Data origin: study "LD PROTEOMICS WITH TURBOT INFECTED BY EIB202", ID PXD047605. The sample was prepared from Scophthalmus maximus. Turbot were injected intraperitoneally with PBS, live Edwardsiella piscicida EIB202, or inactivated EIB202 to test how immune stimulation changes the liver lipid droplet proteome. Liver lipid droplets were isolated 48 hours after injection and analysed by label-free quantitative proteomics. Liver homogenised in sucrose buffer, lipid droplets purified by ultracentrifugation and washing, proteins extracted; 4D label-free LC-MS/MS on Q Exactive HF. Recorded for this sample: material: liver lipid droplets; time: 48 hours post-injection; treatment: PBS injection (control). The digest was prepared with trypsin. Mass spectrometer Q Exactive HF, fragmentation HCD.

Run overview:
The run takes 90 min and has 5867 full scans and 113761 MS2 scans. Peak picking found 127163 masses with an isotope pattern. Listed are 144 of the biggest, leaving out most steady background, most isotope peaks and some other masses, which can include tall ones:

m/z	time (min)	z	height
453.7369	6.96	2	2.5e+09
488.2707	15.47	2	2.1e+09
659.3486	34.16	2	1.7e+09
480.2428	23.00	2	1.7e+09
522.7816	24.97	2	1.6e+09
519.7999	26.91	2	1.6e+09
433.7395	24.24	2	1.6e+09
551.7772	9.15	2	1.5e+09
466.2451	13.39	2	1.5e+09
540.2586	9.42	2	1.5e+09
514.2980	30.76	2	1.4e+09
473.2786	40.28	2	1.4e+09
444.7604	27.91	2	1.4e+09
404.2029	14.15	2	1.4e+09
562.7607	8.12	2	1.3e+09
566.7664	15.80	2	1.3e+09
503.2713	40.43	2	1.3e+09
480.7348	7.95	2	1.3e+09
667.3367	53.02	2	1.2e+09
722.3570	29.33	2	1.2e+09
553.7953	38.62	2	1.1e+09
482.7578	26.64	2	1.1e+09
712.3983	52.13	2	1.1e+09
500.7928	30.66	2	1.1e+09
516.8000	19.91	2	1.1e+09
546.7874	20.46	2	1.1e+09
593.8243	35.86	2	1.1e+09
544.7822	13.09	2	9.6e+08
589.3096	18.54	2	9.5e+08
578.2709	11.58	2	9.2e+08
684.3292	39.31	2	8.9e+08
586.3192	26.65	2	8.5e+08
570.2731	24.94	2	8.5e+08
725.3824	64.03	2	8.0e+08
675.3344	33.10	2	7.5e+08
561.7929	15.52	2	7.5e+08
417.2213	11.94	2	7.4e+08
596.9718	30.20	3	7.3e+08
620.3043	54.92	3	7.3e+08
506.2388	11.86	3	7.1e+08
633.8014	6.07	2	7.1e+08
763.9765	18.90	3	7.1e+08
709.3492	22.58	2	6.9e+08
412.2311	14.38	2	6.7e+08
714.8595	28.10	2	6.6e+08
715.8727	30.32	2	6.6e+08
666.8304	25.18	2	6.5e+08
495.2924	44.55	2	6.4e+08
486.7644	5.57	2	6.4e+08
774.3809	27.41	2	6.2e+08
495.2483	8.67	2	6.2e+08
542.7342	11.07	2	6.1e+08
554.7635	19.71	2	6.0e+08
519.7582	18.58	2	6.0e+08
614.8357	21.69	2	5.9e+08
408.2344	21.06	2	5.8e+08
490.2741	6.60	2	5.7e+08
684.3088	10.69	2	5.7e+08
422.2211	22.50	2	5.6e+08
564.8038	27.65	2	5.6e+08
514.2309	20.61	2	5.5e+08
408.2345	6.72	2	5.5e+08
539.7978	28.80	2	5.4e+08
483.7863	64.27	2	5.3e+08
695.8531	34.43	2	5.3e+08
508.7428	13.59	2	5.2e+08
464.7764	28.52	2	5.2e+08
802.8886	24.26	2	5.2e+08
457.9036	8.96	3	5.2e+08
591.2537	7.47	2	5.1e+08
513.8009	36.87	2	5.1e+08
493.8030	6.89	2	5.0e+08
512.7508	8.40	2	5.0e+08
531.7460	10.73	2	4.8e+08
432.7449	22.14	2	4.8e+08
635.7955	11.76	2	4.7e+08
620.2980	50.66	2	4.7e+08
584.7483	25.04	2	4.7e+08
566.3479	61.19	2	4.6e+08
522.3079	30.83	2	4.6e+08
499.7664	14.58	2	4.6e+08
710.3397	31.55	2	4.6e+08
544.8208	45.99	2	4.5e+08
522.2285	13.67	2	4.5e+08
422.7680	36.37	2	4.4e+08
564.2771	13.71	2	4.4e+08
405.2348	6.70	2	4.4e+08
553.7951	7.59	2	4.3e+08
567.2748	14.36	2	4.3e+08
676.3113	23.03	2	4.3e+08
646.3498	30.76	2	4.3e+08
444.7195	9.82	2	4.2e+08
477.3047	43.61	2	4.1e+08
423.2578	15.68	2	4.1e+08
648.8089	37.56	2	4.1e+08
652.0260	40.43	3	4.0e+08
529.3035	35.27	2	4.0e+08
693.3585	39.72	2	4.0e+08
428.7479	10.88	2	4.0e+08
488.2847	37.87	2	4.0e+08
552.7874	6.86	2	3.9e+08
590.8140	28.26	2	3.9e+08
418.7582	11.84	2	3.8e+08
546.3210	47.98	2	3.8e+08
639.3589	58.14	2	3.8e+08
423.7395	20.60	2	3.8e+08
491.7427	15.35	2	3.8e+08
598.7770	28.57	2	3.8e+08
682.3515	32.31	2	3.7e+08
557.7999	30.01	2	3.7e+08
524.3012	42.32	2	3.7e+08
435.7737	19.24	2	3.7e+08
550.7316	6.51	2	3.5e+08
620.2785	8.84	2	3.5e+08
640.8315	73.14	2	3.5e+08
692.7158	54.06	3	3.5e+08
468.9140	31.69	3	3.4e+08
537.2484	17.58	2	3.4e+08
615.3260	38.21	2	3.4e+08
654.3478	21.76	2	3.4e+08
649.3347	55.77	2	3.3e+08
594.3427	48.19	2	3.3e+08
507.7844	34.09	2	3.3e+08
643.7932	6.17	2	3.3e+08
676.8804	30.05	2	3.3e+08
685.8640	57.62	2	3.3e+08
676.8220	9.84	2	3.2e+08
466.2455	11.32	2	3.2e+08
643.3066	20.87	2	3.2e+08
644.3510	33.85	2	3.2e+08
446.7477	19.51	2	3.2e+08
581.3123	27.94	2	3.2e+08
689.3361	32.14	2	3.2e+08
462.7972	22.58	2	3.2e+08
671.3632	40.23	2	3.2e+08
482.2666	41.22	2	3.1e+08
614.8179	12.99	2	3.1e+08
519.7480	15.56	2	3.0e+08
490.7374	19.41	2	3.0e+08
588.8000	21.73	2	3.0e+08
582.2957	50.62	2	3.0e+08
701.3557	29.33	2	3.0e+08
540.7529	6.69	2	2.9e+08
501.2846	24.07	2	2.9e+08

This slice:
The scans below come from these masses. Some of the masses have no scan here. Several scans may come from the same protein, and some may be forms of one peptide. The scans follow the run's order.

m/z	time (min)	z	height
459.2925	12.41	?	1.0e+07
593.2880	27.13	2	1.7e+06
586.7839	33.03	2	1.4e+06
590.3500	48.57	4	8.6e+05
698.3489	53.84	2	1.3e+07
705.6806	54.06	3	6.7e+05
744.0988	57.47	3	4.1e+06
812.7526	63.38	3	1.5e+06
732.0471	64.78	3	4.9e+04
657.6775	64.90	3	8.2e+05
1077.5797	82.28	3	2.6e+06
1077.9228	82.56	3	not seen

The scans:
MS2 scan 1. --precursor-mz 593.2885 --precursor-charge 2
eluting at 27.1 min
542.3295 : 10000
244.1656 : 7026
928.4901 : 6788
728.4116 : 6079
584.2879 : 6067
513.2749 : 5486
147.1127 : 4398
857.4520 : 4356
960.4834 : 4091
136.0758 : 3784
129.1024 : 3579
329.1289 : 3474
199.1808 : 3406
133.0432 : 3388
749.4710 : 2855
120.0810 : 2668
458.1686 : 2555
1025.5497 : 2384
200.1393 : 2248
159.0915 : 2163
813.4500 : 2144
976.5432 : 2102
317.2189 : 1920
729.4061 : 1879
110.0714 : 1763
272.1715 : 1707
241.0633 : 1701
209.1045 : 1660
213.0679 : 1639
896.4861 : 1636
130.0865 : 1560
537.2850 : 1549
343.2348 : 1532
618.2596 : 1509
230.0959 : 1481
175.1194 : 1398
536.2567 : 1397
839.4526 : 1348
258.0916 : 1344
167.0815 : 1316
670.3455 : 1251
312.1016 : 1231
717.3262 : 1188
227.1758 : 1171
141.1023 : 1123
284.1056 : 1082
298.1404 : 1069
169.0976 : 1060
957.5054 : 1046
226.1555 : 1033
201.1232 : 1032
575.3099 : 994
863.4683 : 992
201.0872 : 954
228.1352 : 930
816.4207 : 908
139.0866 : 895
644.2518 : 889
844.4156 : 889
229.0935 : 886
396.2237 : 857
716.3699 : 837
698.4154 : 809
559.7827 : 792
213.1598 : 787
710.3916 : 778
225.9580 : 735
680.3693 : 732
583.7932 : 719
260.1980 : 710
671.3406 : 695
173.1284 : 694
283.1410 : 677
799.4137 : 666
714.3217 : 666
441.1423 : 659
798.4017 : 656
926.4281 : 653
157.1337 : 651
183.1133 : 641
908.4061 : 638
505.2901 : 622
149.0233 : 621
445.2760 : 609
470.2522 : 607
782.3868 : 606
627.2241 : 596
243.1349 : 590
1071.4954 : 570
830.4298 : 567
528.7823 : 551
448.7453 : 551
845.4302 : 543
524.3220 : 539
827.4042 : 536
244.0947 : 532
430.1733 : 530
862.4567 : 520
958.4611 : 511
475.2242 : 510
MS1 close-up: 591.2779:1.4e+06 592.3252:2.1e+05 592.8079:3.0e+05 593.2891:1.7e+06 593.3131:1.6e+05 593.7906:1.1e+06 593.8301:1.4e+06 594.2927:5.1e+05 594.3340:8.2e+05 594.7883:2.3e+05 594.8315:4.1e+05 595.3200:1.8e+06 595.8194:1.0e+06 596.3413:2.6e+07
Peak identities: y1 at 147.1127, y2 at 260.1980, y3 at 317.2189, y4 at 445.2760, y5 at 542.3295, y6 at 728.4116, y7 at 857.4520, y8 at 928.4901, y9 at 1025.5497, y9++ at 513.2749, b2 at 258.0916, b3 at 329.1289, b4 at 458.1686, b5 at 644.2518, y1-H2O at 129.1024, y1-NH3 at 130.0865, y7-H2O at 839.4526, a1 at 133.0432, a2 at 230.0959, a4 at 430.1733, prec-H2O++ at 584.2879, int PA-CO at 141.1023, int PA at 169.0976, int AE at 201.0872, int PQG at 283.1410, int PAE at 298.1404, int PQGL at 396.2237, immonium W at 159.0915
Possible sequences: {"C[Carbamidomethyl]PAEWPQGLK": "very strong, 99%"}

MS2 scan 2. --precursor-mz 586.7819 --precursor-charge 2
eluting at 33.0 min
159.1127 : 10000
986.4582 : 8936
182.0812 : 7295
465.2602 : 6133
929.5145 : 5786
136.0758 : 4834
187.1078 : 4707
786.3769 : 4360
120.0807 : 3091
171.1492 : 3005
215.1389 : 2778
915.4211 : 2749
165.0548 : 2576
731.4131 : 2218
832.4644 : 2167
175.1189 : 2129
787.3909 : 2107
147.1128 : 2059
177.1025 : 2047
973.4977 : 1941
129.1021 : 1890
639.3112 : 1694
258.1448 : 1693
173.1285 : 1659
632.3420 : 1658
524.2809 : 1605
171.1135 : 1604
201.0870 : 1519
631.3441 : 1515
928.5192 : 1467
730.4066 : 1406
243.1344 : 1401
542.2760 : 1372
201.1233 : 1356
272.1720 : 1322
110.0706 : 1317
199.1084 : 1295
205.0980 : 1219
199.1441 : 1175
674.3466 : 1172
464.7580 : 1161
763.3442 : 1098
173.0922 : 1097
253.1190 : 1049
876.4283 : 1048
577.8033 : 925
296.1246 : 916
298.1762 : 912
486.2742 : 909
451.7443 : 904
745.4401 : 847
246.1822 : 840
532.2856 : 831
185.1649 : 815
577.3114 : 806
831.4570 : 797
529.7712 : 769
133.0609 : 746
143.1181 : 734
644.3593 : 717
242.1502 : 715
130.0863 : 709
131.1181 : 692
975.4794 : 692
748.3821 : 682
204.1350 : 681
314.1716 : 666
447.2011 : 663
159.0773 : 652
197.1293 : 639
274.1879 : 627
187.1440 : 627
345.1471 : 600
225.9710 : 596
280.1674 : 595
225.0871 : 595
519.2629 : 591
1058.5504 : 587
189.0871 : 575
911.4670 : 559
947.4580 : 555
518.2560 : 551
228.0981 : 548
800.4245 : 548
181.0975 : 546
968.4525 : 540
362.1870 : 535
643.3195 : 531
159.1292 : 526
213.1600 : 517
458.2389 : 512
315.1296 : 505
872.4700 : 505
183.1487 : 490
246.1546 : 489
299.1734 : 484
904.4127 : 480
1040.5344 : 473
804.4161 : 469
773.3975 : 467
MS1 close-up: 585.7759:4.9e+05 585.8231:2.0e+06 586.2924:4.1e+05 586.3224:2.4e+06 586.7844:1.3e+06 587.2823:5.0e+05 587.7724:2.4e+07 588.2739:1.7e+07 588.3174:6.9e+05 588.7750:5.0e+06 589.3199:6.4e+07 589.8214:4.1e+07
Peak identities: y1 at 175.1189, y4 at 524.2809, y5 at 639.3112, y6 at 786.3769, y7 at 915.4211, y8 at 986.4582, b2 at 187.1078, b3 at 258.1448, y8-H2O at 968.4525, a2 at 159.1127, immonium F at 120.0807
Possible sequences: {"SVAEFDTFTR": "very strong, 99%"}

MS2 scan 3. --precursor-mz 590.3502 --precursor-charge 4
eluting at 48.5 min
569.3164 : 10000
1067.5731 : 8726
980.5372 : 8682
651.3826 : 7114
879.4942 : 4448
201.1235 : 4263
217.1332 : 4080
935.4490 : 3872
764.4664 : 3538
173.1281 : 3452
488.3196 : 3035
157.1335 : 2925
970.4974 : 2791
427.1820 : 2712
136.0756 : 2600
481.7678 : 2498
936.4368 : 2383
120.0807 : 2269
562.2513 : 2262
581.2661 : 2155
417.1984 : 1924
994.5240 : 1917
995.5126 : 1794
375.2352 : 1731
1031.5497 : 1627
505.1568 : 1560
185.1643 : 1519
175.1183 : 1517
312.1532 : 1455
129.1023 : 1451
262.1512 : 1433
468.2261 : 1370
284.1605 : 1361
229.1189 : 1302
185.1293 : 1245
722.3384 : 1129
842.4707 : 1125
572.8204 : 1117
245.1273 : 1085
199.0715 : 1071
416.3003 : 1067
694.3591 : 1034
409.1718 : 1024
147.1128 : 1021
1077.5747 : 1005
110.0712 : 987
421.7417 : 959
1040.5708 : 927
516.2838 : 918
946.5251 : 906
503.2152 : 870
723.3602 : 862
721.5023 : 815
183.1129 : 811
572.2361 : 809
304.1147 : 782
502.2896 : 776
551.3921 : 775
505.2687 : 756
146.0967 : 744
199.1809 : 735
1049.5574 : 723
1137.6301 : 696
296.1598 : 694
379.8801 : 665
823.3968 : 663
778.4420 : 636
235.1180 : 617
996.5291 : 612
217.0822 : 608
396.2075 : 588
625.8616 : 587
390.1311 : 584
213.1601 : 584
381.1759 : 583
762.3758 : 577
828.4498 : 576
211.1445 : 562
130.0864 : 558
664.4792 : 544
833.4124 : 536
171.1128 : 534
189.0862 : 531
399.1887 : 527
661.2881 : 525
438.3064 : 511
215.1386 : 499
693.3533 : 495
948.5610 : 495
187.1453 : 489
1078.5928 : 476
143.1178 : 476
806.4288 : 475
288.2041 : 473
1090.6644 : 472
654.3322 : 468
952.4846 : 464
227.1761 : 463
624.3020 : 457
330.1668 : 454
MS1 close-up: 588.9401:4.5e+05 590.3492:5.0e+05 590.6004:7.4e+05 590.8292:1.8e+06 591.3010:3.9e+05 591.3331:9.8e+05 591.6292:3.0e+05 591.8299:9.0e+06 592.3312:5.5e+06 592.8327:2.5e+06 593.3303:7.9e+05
Peak identities: y1 at 147.1128, y3 at 416.3003, y7 at 842.4707, y7++ at 421.7417, y9 at 1040.5708, y10 at 1137.6301, y10++ at 569.3164, y10+++ at 379.8801, y11++ at 625.8616, b4 at 438.3064, b5 at 551.3921, b6 at 664.4792, b7 at 721.5023, y1-H2O at 129.1023, y1-NH3 at 130.0864, b4-NH3++ at 211.1445, b11-H2O at 1090.6644, b13-NH3++ at 651.3826
Possible sequences: {"KPVILLGSQATLPPTPVDDIRK": "strong, 90%"}

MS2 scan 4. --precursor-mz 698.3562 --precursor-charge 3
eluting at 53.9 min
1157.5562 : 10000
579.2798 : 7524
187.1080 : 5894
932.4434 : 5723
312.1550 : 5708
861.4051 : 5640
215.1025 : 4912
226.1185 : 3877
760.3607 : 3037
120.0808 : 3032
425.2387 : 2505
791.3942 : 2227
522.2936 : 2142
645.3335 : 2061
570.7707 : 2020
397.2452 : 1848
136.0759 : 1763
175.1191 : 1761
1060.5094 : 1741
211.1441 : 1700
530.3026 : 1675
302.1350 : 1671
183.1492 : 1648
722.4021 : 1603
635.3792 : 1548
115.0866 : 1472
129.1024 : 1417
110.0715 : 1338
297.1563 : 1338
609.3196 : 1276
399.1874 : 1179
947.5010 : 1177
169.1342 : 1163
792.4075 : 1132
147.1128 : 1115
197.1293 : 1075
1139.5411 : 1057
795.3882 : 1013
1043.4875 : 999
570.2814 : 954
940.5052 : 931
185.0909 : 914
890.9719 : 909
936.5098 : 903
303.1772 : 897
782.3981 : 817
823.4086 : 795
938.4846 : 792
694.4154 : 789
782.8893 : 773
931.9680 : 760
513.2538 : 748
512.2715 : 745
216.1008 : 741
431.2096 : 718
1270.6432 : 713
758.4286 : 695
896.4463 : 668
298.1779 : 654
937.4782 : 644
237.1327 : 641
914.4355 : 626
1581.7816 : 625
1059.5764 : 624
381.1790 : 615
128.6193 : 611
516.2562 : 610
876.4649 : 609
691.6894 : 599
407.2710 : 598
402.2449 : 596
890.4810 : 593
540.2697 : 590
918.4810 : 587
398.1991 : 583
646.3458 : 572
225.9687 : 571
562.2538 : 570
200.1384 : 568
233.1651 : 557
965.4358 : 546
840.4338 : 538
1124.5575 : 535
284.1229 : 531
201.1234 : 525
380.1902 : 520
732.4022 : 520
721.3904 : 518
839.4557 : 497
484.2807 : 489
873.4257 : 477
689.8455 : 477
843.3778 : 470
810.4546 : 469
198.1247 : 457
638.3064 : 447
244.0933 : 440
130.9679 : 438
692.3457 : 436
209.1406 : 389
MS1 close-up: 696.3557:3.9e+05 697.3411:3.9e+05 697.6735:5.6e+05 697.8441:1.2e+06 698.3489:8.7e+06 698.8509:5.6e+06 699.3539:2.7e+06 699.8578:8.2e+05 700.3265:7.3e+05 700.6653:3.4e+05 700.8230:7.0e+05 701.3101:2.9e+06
Peak identities: y1 at 175.1191, y2 at 303.1772, y3 at 402.2449, y4 at 530.3026, y5 at 645.3335, y6 at 760.3607, y7 at 861.4051, y7++ at 431.2096, y8 at 932.4434, y9 at 1060.5094, y10 at 1157.5562, y10++ at 579.2798, y11 at 1270.6432, y14 at 1581.7816, y14++ at 791.3942, b2 at 215.1025, b3 at 302.1350, b4 at 399.1874, b5 at 512.2715, b6 at 609.3196, b8 at 823.4086, b9 at 936.5098, y8-H2O at 914.4355, y9-NH3 at 1043.4875, y10-H2O at 1139.5411, y10-H2O++ at 570.2814, y10-NH3++ at 570.7707, y14-H2O++ at 782.3981, y14-NH3++ at 782.8893, b3-H2O at 284.1229, b4-H2O at 381.1790, b9-H2O at 918.4810, a2 at 187.1080, prec-H2O+++ at 692.3457, int PV-CO at 169.1342, int PL-CO at 183.1492, int SP at 185.0909, int PV at 197.1293, int PQ-CO at 198.1247, int PL at 211.1441, int PQ at 226.1185, int DQ at 244.0933, int PQA at 297.1563, int SPL at 298.1779, int PVD at 312.1550, int VSPL at 397.2452, int LPVD at 425.2387, int PLPVD at 522.2936, int PLPVDI at 635.3792
Possible sequences: {"DVSPLPVDIPQATDDQVQR": "very strong, 99%"}

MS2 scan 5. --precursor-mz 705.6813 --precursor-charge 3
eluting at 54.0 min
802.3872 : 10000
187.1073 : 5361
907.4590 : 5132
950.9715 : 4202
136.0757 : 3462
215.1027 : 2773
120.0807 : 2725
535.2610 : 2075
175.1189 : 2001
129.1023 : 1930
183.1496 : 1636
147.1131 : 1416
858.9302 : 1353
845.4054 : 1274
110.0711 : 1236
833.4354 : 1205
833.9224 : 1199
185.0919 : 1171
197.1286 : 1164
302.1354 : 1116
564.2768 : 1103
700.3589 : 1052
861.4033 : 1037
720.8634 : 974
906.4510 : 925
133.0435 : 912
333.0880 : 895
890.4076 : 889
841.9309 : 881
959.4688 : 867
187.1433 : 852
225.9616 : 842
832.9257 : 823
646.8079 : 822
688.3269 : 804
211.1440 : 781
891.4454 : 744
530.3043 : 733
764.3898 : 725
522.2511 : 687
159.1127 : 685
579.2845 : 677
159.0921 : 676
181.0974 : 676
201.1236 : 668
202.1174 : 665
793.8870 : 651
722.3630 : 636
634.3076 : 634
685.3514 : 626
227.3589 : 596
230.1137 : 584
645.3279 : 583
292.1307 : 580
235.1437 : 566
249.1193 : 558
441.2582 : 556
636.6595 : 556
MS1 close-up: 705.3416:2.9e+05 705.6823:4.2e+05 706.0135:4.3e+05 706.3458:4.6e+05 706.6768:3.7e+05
Compared with scan 4, the neutral mass is about 21.98 Da heavier. Shared peaks include scan 4's b2, b3, y1, y4, y5, y7 and y10++. Shifted by that mass, divided by the ion's charge: scan 4's y14++ to 802.3872.
Peak identities: y1 at 175.1189, y4 at 530.3043, y5 at 645.3279, y7 at 861.4033, y10++ at 579.2845, y14++ at 802.3872, y15++ at 858.9302, y16++ at 907.4590, y17++ at 950.9715, b2 at 215.1027, b3 at 302.1354, b8 at 845.4054, a2 at 187.1073, int PL-CO at 183.1496, int SP at 185.0919, int PV at 197.1286, int PL at 211.1440
Possible sequences: {"DVSPLPVDIPQATDDQVQR plus a sodium ion in place of a proton (+21.982 Da), site not determined": "strong, 90%"}

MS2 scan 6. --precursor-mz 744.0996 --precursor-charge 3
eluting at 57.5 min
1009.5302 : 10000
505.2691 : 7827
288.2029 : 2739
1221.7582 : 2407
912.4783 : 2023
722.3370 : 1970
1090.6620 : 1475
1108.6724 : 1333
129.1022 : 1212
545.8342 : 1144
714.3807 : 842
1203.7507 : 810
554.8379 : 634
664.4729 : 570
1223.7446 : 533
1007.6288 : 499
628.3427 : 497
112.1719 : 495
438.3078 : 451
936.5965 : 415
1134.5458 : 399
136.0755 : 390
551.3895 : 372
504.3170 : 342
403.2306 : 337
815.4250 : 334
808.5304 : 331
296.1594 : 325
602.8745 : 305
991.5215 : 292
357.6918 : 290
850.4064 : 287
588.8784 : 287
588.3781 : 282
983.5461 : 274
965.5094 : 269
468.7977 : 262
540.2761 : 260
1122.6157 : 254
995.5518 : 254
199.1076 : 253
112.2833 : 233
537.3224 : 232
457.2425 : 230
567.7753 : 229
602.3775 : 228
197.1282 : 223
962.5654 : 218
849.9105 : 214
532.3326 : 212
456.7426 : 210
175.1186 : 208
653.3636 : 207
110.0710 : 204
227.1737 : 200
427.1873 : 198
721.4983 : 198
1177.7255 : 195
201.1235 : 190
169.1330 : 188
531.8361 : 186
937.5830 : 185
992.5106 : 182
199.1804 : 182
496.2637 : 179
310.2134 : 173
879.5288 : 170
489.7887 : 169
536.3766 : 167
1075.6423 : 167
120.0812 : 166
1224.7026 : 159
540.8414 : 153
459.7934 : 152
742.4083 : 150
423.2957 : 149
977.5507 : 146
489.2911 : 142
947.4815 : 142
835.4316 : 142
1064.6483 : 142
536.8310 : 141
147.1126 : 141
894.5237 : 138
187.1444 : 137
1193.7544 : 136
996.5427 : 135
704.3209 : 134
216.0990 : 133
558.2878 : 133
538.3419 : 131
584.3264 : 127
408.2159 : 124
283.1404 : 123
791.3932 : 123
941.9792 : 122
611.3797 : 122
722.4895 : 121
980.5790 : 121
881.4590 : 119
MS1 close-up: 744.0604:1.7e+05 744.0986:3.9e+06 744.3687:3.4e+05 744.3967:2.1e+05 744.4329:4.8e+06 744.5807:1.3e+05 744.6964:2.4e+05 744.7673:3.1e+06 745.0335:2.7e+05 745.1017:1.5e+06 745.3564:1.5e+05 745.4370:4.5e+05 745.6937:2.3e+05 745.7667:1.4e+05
Against scan 3, this peptide measures about 128.09 Da lighter. Recurring here: that scan's b4, b5, b6 and b7. Shifted by that mass, divided by the ion's charge: that scan's y3 to 288.2029 (y2 here), y7 to 714.3807 (y6 here), y7++ to 357.6918 (y6++ here), y9 to 912.4783 (y8 here), y10 to 1009.5302 (y9 here).
Peak identities: y1 at 175.1186, y2 at 288.2029, y3 at 403.2306, y6 at 714.3807, y6++ at 357.6918, y7 at 815.4250, y7++ at 408.2159, y8 at 912.4783, y8++ at 456.7426, y9 at 1009.5302, y9++ at 505.2691, y10 at 1122.6157, b4 at 438.3078, b5 at 551.3895, b6 at 664.4729, b7 at 721.4983, b8 at 808.5304, b9 at 936.5965, b9++ at 468.7977, b10 at 1007.6288, b10++ at 504.3170, b11 at 1108.6724, b11++ at 554.8379, b12 at 1221.7582, b12++ at 611.3797, y9-H2O at 991.5215, y9-NH3 at 992.5106, y9-H2O++ at 496.2637, b9-H2O++ at 459.7934, b11-H2O at 1090.6620, b11-H2O++ at 545.8342, b12-H2O at 1203.7507, b12-H2O++ at 602.3775, b12-NH3++ at 602.8745, a12 at 1193.7544, int PV-CO at 169.1330, int PV at 197.1282, int PT at 199.1076, int IL-CO at 199.1804, int SQ at 216.0990, int IL at 227.1737, int PPT at 296.1594, int PVI at 310.2134, int PVIL at 423.2957, int PVILL at 536.3766, y8++ M+1 at 457.2425
Possible sequences: {"KPVILLGSQATLPPTPVDDIR": "very strong, 99%"}

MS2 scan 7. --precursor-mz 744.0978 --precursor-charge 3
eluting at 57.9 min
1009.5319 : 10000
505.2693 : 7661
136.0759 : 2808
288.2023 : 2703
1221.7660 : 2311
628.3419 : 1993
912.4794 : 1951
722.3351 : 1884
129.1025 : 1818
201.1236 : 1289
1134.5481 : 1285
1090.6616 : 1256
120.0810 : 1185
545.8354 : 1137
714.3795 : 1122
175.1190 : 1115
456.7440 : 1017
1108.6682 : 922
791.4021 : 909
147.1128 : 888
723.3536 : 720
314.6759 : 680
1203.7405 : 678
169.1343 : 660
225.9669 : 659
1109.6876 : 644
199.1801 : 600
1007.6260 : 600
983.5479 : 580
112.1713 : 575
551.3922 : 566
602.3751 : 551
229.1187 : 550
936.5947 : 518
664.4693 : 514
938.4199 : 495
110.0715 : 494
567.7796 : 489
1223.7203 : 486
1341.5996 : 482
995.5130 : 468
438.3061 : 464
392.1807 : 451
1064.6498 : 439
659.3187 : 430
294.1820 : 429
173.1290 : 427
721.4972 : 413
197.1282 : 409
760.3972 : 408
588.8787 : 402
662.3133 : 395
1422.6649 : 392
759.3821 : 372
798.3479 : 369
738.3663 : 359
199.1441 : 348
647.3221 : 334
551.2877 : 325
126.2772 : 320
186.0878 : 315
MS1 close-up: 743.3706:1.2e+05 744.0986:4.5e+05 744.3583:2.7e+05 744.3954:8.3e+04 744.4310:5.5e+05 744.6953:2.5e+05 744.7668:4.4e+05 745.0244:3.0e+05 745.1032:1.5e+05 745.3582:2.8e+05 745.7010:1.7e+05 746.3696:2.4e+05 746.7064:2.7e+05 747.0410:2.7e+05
Same precursor as scan 6 and at about the same time. Recurring here: scan 6's b12, y1, y2, y6, y8, y8++, y9 and y9++.
Peak identities: y1 at 175.1190, y2 at 288.2023, y6 at 714.3795, y8 at 912.4794, y8++ at 456.7440, y9 at 1009.5319, y9++ at 505.2693, b4 at 438.3061, b5 at 551.3922, b6 at 664.4693, b7 at 721.4972, b9 at 936.5947, b10 at 1007.6260, b11 at 1108.6682, b12 at 1221.7660, b11-H2O at 1090.6616, b11-H2O++ at 545.8354, b12-H2O at 1203.7405, b12-H2O++ at 602.3751, int PV-CO at 169.1343, int PV at 197.1282, int DI-CO at 201.1236, int DI at 229.1187
Possible sequences: {"KPVILLGSQATLPPTPVDDIR": "very strong, 99%"}

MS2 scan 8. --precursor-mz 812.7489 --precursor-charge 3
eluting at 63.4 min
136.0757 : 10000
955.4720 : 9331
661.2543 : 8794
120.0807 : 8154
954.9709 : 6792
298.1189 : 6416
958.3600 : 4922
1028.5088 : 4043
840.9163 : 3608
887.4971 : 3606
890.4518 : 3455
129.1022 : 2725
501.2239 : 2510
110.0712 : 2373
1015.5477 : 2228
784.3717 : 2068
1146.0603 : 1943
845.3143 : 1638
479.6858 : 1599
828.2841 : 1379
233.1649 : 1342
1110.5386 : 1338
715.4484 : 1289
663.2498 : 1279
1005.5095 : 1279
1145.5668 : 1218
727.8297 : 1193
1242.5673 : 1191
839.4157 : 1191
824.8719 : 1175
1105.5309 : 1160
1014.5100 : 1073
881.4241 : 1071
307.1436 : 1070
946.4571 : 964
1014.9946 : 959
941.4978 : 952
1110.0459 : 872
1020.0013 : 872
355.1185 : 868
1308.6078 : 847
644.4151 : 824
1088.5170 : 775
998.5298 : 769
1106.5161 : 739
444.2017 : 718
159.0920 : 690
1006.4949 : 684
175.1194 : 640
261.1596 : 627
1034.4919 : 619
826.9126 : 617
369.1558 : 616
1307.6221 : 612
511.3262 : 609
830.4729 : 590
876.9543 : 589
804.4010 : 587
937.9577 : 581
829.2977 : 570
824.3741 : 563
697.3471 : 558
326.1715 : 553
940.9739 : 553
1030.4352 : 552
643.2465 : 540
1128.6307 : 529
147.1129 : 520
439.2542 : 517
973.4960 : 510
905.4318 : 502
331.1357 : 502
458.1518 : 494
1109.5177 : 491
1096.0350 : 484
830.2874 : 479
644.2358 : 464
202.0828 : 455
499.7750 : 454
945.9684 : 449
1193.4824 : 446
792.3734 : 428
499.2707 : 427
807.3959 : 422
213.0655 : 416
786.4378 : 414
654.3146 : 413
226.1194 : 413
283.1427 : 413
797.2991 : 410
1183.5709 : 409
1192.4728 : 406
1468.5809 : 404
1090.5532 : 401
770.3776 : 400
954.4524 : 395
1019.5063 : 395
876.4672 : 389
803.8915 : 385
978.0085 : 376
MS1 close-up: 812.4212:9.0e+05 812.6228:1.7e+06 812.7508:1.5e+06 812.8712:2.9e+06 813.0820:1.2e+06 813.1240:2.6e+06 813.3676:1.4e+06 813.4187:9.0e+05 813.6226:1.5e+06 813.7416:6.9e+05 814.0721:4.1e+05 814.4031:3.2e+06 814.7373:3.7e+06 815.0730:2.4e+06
Peak identities: y1 at 175.1194, y6 at 644.4151, y7 at 715.4484, y8 at 830.4729, y9 at 887.4971, y10 at 1015.5477, y11 at 1128.6307, b2 at 202.0828, b6 at 797.2991, b11 at 1307.6221, b11++ at 654.3146, y10-NH3 at 998.5298, y10-H2O++ at 499.2707, y10-NH3++ at 499.7750, immonium F at 120.0807, immonium W at 159.0920
Possible sequences: {"NSDM[Oxidation]FWKPTIAIQGDAGSLLVR at M+1": "moderate, 80%"}

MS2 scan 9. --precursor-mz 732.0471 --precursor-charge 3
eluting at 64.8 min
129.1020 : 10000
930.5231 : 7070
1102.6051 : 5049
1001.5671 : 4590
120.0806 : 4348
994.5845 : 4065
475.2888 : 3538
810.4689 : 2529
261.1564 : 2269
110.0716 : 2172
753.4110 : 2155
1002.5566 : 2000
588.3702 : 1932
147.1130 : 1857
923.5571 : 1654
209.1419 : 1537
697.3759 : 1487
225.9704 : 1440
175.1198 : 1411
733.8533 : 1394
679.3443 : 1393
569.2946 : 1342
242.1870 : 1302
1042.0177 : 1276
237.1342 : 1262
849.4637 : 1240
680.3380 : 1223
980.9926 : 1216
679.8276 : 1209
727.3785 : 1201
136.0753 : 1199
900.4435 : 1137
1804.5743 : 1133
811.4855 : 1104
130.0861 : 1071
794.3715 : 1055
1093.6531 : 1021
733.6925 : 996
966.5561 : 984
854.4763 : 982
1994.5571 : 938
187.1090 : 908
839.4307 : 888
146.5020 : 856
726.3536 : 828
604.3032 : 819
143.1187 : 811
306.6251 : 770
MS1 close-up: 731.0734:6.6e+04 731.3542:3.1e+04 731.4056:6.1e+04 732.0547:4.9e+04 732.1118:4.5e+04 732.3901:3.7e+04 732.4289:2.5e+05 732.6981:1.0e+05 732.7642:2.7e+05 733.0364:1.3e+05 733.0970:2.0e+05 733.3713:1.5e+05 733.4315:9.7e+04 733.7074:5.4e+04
Peak identities: none
Possible sequences: no peptide assigned

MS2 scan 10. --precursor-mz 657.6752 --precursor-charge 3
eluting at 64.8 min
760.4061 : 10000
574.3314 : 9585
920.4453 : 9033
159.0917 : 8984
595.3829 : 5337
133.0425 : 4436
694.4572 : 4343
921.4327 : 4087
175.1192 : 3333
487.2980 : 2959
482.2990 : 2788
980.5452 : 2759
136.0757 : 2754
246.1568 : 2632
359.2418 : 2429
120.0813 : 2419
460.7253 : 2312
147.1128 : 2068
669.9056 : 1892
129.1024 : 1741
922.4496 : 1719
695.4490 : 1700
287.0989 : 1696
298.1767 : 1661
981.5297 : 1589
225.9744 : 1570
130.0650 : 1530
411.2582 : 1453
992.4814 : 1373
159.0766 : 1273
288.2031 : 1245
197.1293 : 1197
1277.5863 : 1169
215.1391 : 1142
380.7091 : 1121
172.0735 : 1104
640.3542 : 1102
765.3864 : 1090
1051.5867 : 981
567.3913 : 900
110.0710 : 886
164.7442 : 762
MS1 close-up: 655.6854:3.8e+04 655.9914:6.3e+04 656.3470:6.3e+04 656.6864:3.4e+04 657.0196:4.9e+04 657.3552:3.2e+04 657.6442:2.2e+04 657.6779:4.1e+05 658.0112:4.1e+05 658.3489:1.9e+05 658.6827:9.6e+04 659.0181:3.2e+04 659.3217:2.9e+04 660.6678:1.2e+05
Peak identities: y1 at 175.1192, y2 at 246.1568, y3 at 359.2418, y4 at 487.2980, y5 at 574.3314, y6 at 760.4061, y6++ at 380.7091, y7 at 920.4453, y7++ at 460.7253, y11 at 1277.5863, b3 at 298.1767, b4 at 411.2582, b5 at 482.2990, b6 at 595.3829, b7 at 694.4572, b10 at 980.5452, b11 at 1051.5867, a6 at 567.3913, int GN at 172.0735, int PV at 197.1293, int GND at 287.0989, immonium C(cam) at 133.0425, immonium W at 159.0917
Possible sequences: {"TPVIALVGNDAC[Carbamidomethyl]WSQIAR": "very strong, 99%"}

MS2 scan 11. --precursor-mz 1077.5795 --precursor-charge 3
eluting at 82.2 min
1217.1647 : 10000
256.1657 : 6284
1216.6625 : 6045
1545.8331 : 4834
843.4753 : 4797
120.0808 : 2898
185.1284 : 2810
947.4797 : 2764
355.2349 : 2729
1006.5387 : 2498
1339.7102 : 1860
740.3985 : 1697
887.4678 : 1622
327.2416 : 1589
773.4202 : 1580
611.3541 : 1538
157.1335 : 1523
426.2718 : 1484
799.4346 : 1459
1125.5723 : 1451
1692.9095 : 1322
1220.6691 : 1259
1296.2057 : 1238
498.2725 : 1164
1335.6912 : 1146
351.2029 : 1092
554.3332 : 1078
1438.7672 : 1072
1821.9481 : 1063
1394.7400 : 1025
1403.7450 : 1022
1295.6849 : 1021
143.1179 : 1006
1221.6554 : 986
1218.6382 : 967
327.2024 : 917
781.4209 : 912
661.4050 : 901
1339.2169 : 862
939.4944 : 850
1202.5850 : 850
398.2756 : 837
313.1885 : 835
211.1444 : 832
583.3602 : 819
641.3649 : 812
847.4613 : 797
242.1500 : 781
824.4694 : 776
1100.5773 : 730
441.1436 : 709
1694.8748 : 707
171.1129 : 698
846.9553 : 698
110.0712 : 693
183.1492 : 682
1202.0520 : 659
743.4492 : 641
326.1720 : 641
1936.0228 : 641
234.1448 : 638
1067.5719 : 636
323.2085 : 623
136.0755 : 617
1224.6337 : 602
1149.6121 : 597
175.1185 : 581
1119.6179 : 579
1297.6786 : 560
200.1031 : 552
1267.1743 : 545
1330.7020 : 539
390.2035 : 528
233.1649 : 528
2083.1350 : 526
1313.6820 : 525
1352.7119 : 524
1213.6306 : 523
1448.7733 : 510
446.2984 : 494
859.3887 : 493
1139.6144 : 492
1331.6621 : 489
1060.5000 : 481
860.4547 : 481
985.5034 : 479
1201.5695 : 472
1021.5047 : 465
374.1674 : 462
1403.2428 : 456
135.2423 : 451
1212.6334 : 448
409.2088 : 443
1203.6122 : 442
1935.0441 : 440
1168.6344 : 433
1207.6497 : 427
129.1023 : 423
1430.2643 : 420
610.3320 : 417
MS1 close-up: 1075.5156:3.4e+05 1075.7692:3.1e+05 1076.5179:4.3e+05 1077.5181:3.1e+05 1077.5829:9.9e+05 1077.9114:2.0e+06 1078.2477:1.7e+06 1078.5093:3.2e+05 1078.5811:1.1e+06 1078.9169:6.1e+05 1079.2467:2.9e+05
Peak identities: y2 at 234.1448, y4 at 446.2984, y5 at 583.3602, y7 at 843.4753, y8 at 1006.5387, y9 at 1119.6179, y10 at 1220.6691, y11 at 1335.6912, y12 at 1448.7733, y13 at 1545.8331, y13++ at 773.4202, y14 at 1692.9095, y14++ at 846.9553, y15 at 1821.9481, y16 at 1935.0441, y19++ at 1139.6144, y21++ at 1216.6625, y22++ at 1267.1743, y23++ at 1295.6849, y24++ at 1339.2169, y25++ at 1403.2428, y26++ at 1438.7672, b2 at 185.1284, b3 at 256.1657, b4 at 355.2349, b5 at 426.2718, b6 at 554.3332, b7 at 641.3649, b9 at 799.4346, b13 at 1149.6121, y1-H2O at 129.1023, y21-H2O++ at 1207.6497, y24-NH3++ at 1330.7020, b9-H2O at 781.4209, a2 at 157.1335, a4 at 327.2416, a5 at 398.2756, int AV-CO at 143.1179, int AV at 171.1129, int PI-CO at 183.1492, int AQ at 200.1031, int PI at 211.1444, int AVA at 242.1500, int PID at 326.1720, int PGPV at 351.2029, int QSGT at 374.1674, int FIE at 390.2035, int PGPVF at 498.2725, int PYHLV at 610.3320, int PGPVFI at 611.3541, immonium H at 110.0712, immonium F at 120.0808, immonium Y at 136.0755, y14++ M+1 at 847.4613, y21++ M+1 at 1217.1647, y24++ M+1 at 1339.7102, y25++ M+1 at 1403.7450
Possible sequences: {"ALAVAQSGTPGPVFIEFPIDTLYPYHLVSK": "very strong, 99%"}

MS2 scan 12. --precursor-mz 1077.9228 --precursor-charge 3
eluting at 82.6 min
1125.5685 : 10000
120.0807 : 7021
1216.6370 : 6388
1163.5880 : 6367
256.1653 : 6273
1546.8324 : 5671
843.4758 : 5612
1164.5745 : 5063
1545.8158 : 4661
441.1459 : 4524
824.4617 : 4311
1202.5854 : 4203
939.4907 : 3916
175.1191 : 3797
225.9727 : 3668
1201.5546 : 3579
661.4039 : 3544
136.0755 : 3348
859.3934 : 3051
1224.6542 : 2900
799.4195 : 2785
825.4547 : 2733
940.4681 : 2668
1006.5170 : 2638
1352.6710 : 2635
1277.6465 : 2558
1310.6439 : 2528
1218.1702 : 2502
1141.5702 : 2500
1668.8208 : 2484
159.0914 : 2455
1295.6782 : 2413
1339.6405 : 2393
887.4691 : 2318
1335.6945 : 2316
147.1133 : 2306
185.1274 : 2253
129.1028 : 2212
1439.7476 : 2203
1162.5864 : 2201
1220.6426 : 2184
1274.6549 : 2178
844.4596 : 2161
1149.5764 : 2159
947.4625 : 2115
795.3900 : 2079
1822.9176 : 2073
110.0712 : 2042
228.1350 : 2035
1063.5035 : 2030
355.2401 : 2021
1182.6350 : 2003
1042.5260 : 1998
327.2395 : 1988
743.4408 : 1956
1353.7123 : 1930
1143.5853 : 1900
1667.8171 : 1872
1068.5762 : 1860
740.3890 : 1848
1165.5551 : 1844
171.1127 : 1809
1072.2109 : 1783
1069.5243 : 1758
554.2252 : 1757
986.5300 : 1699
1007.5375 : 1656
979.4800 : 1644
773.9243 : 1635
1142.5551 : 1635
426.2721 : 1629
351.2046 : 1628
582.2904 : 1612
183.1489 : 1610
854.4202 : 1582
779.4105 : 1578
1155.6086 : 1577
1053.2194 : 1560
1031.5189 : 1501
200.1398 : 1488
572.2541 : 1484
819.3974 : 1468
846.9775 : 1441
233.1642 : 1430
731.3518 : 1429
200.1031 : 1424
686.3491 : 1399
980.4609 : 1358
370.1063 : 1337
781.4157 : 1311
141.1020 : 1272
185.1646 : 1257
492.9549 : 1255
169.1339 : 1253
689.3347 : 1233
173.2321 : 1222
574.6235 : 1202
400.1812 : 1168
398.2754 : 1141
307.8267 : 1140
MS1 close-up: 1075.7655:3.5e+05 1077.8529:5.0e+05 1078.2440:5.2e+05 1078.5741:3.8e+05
Peak identities: y1 at 147.1133, y7 at 843.4758, y8 at 1006.5170, y11 at 1335.6945, y13 at 1545.8158, y21++ at 1216.6370, y23++ at 1295.6782, b2 at 185.1274, b3 at 256.1653, b4 at 355.2401, b5 at 426.2721, b9 at 799.4195, y1-H2O at 129.1028, y7-H2O at 825.4547, b9-H2O at 781.4157, a4 at 327.2395, a5 at 398.2754, int PGPV at 351.2046, immonium H at 110.0712, immonium F at 120.0807, immonium Y at 136.0755, y13 M+1 at 1546.8324
Possible sequences: {"ALAVAQSGTPGPVFIEFPIDTLYPYHLVSK at M+1": "strong, 90%"}

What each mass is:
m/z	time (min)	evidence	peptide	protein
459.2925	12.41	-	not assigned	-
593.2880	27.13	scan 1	C[Carbamidomethyl]PAEWPQGLK	2-hydroxyacyl-CoA lyase 2 (A0A6A4SC78)
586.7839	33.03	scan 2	SVAEFDTFTR	2-hydroxyacyl-CoA lyase 2 (A0A6A4SC78)
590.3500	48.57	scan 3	KPVILLGSQATLPPTPVDDIRK	2-hydroxyacyl-CoA lyase 2 (A0A6A4SC78)
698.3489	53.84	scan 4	DVSPLPVDIPQATDDQVQR	2-hydroxyacyl-CoA lyase 2 (A0A6A4SC78)
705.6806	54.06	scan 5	DVSPLPVDIPQATDDQVQR with a sodium ion in place of a proton (+21.982 Da); the site is not settled	2-hydroxyacyl-CoA lyase 2 (A0A6A4SC78)
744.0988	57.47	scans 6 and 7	KPVILLGSQATLPPTPVDDIR	2-hydroxyacyl-CoA lyase 2 (A0A6A4SC78)
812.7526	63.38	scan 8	NSDM[Oxidation]FWKPTIAIQGDAGSLLVR at M+1 (uncertain)	2-hydroxyacyl-CoA lyase 2 (A0A6A4SC78), if the peptide is right
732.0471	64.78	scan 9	not assigned	-
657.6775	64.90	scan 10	TPVIALVGNDAC[Carbamidomethyl]WSQIAR	2-hydroxyacyl-CoA lyase 2 (A0A6A4SC78)
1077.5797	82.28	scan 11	ALAVAQSGTPGPVFIEFPIDTLYPYHLVSK	2-hydroxyacyl-CoA lyase 2 (A0A6A4SC78)
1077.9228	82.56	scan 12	ALAVAQSGTPGPVFIEFPIDTLYPYHLVSK at M+1	2-hydroxyacyl-CoA lyase 2 (A0A6A4SC78)

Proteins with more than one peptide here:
- Scans 1, 2, 3, 4, 5, 6, 7, 10, 11 and 12: 7 peptides of 2-hydroxyacyl-CoA lyase 2 (F2P81_017538, A0A6A4SC78). These scans cover residues 189-218, 254-272, 282-303, 411-420, 524-533 and 536-553 of its 629 residues. Scan 8 may belong here too.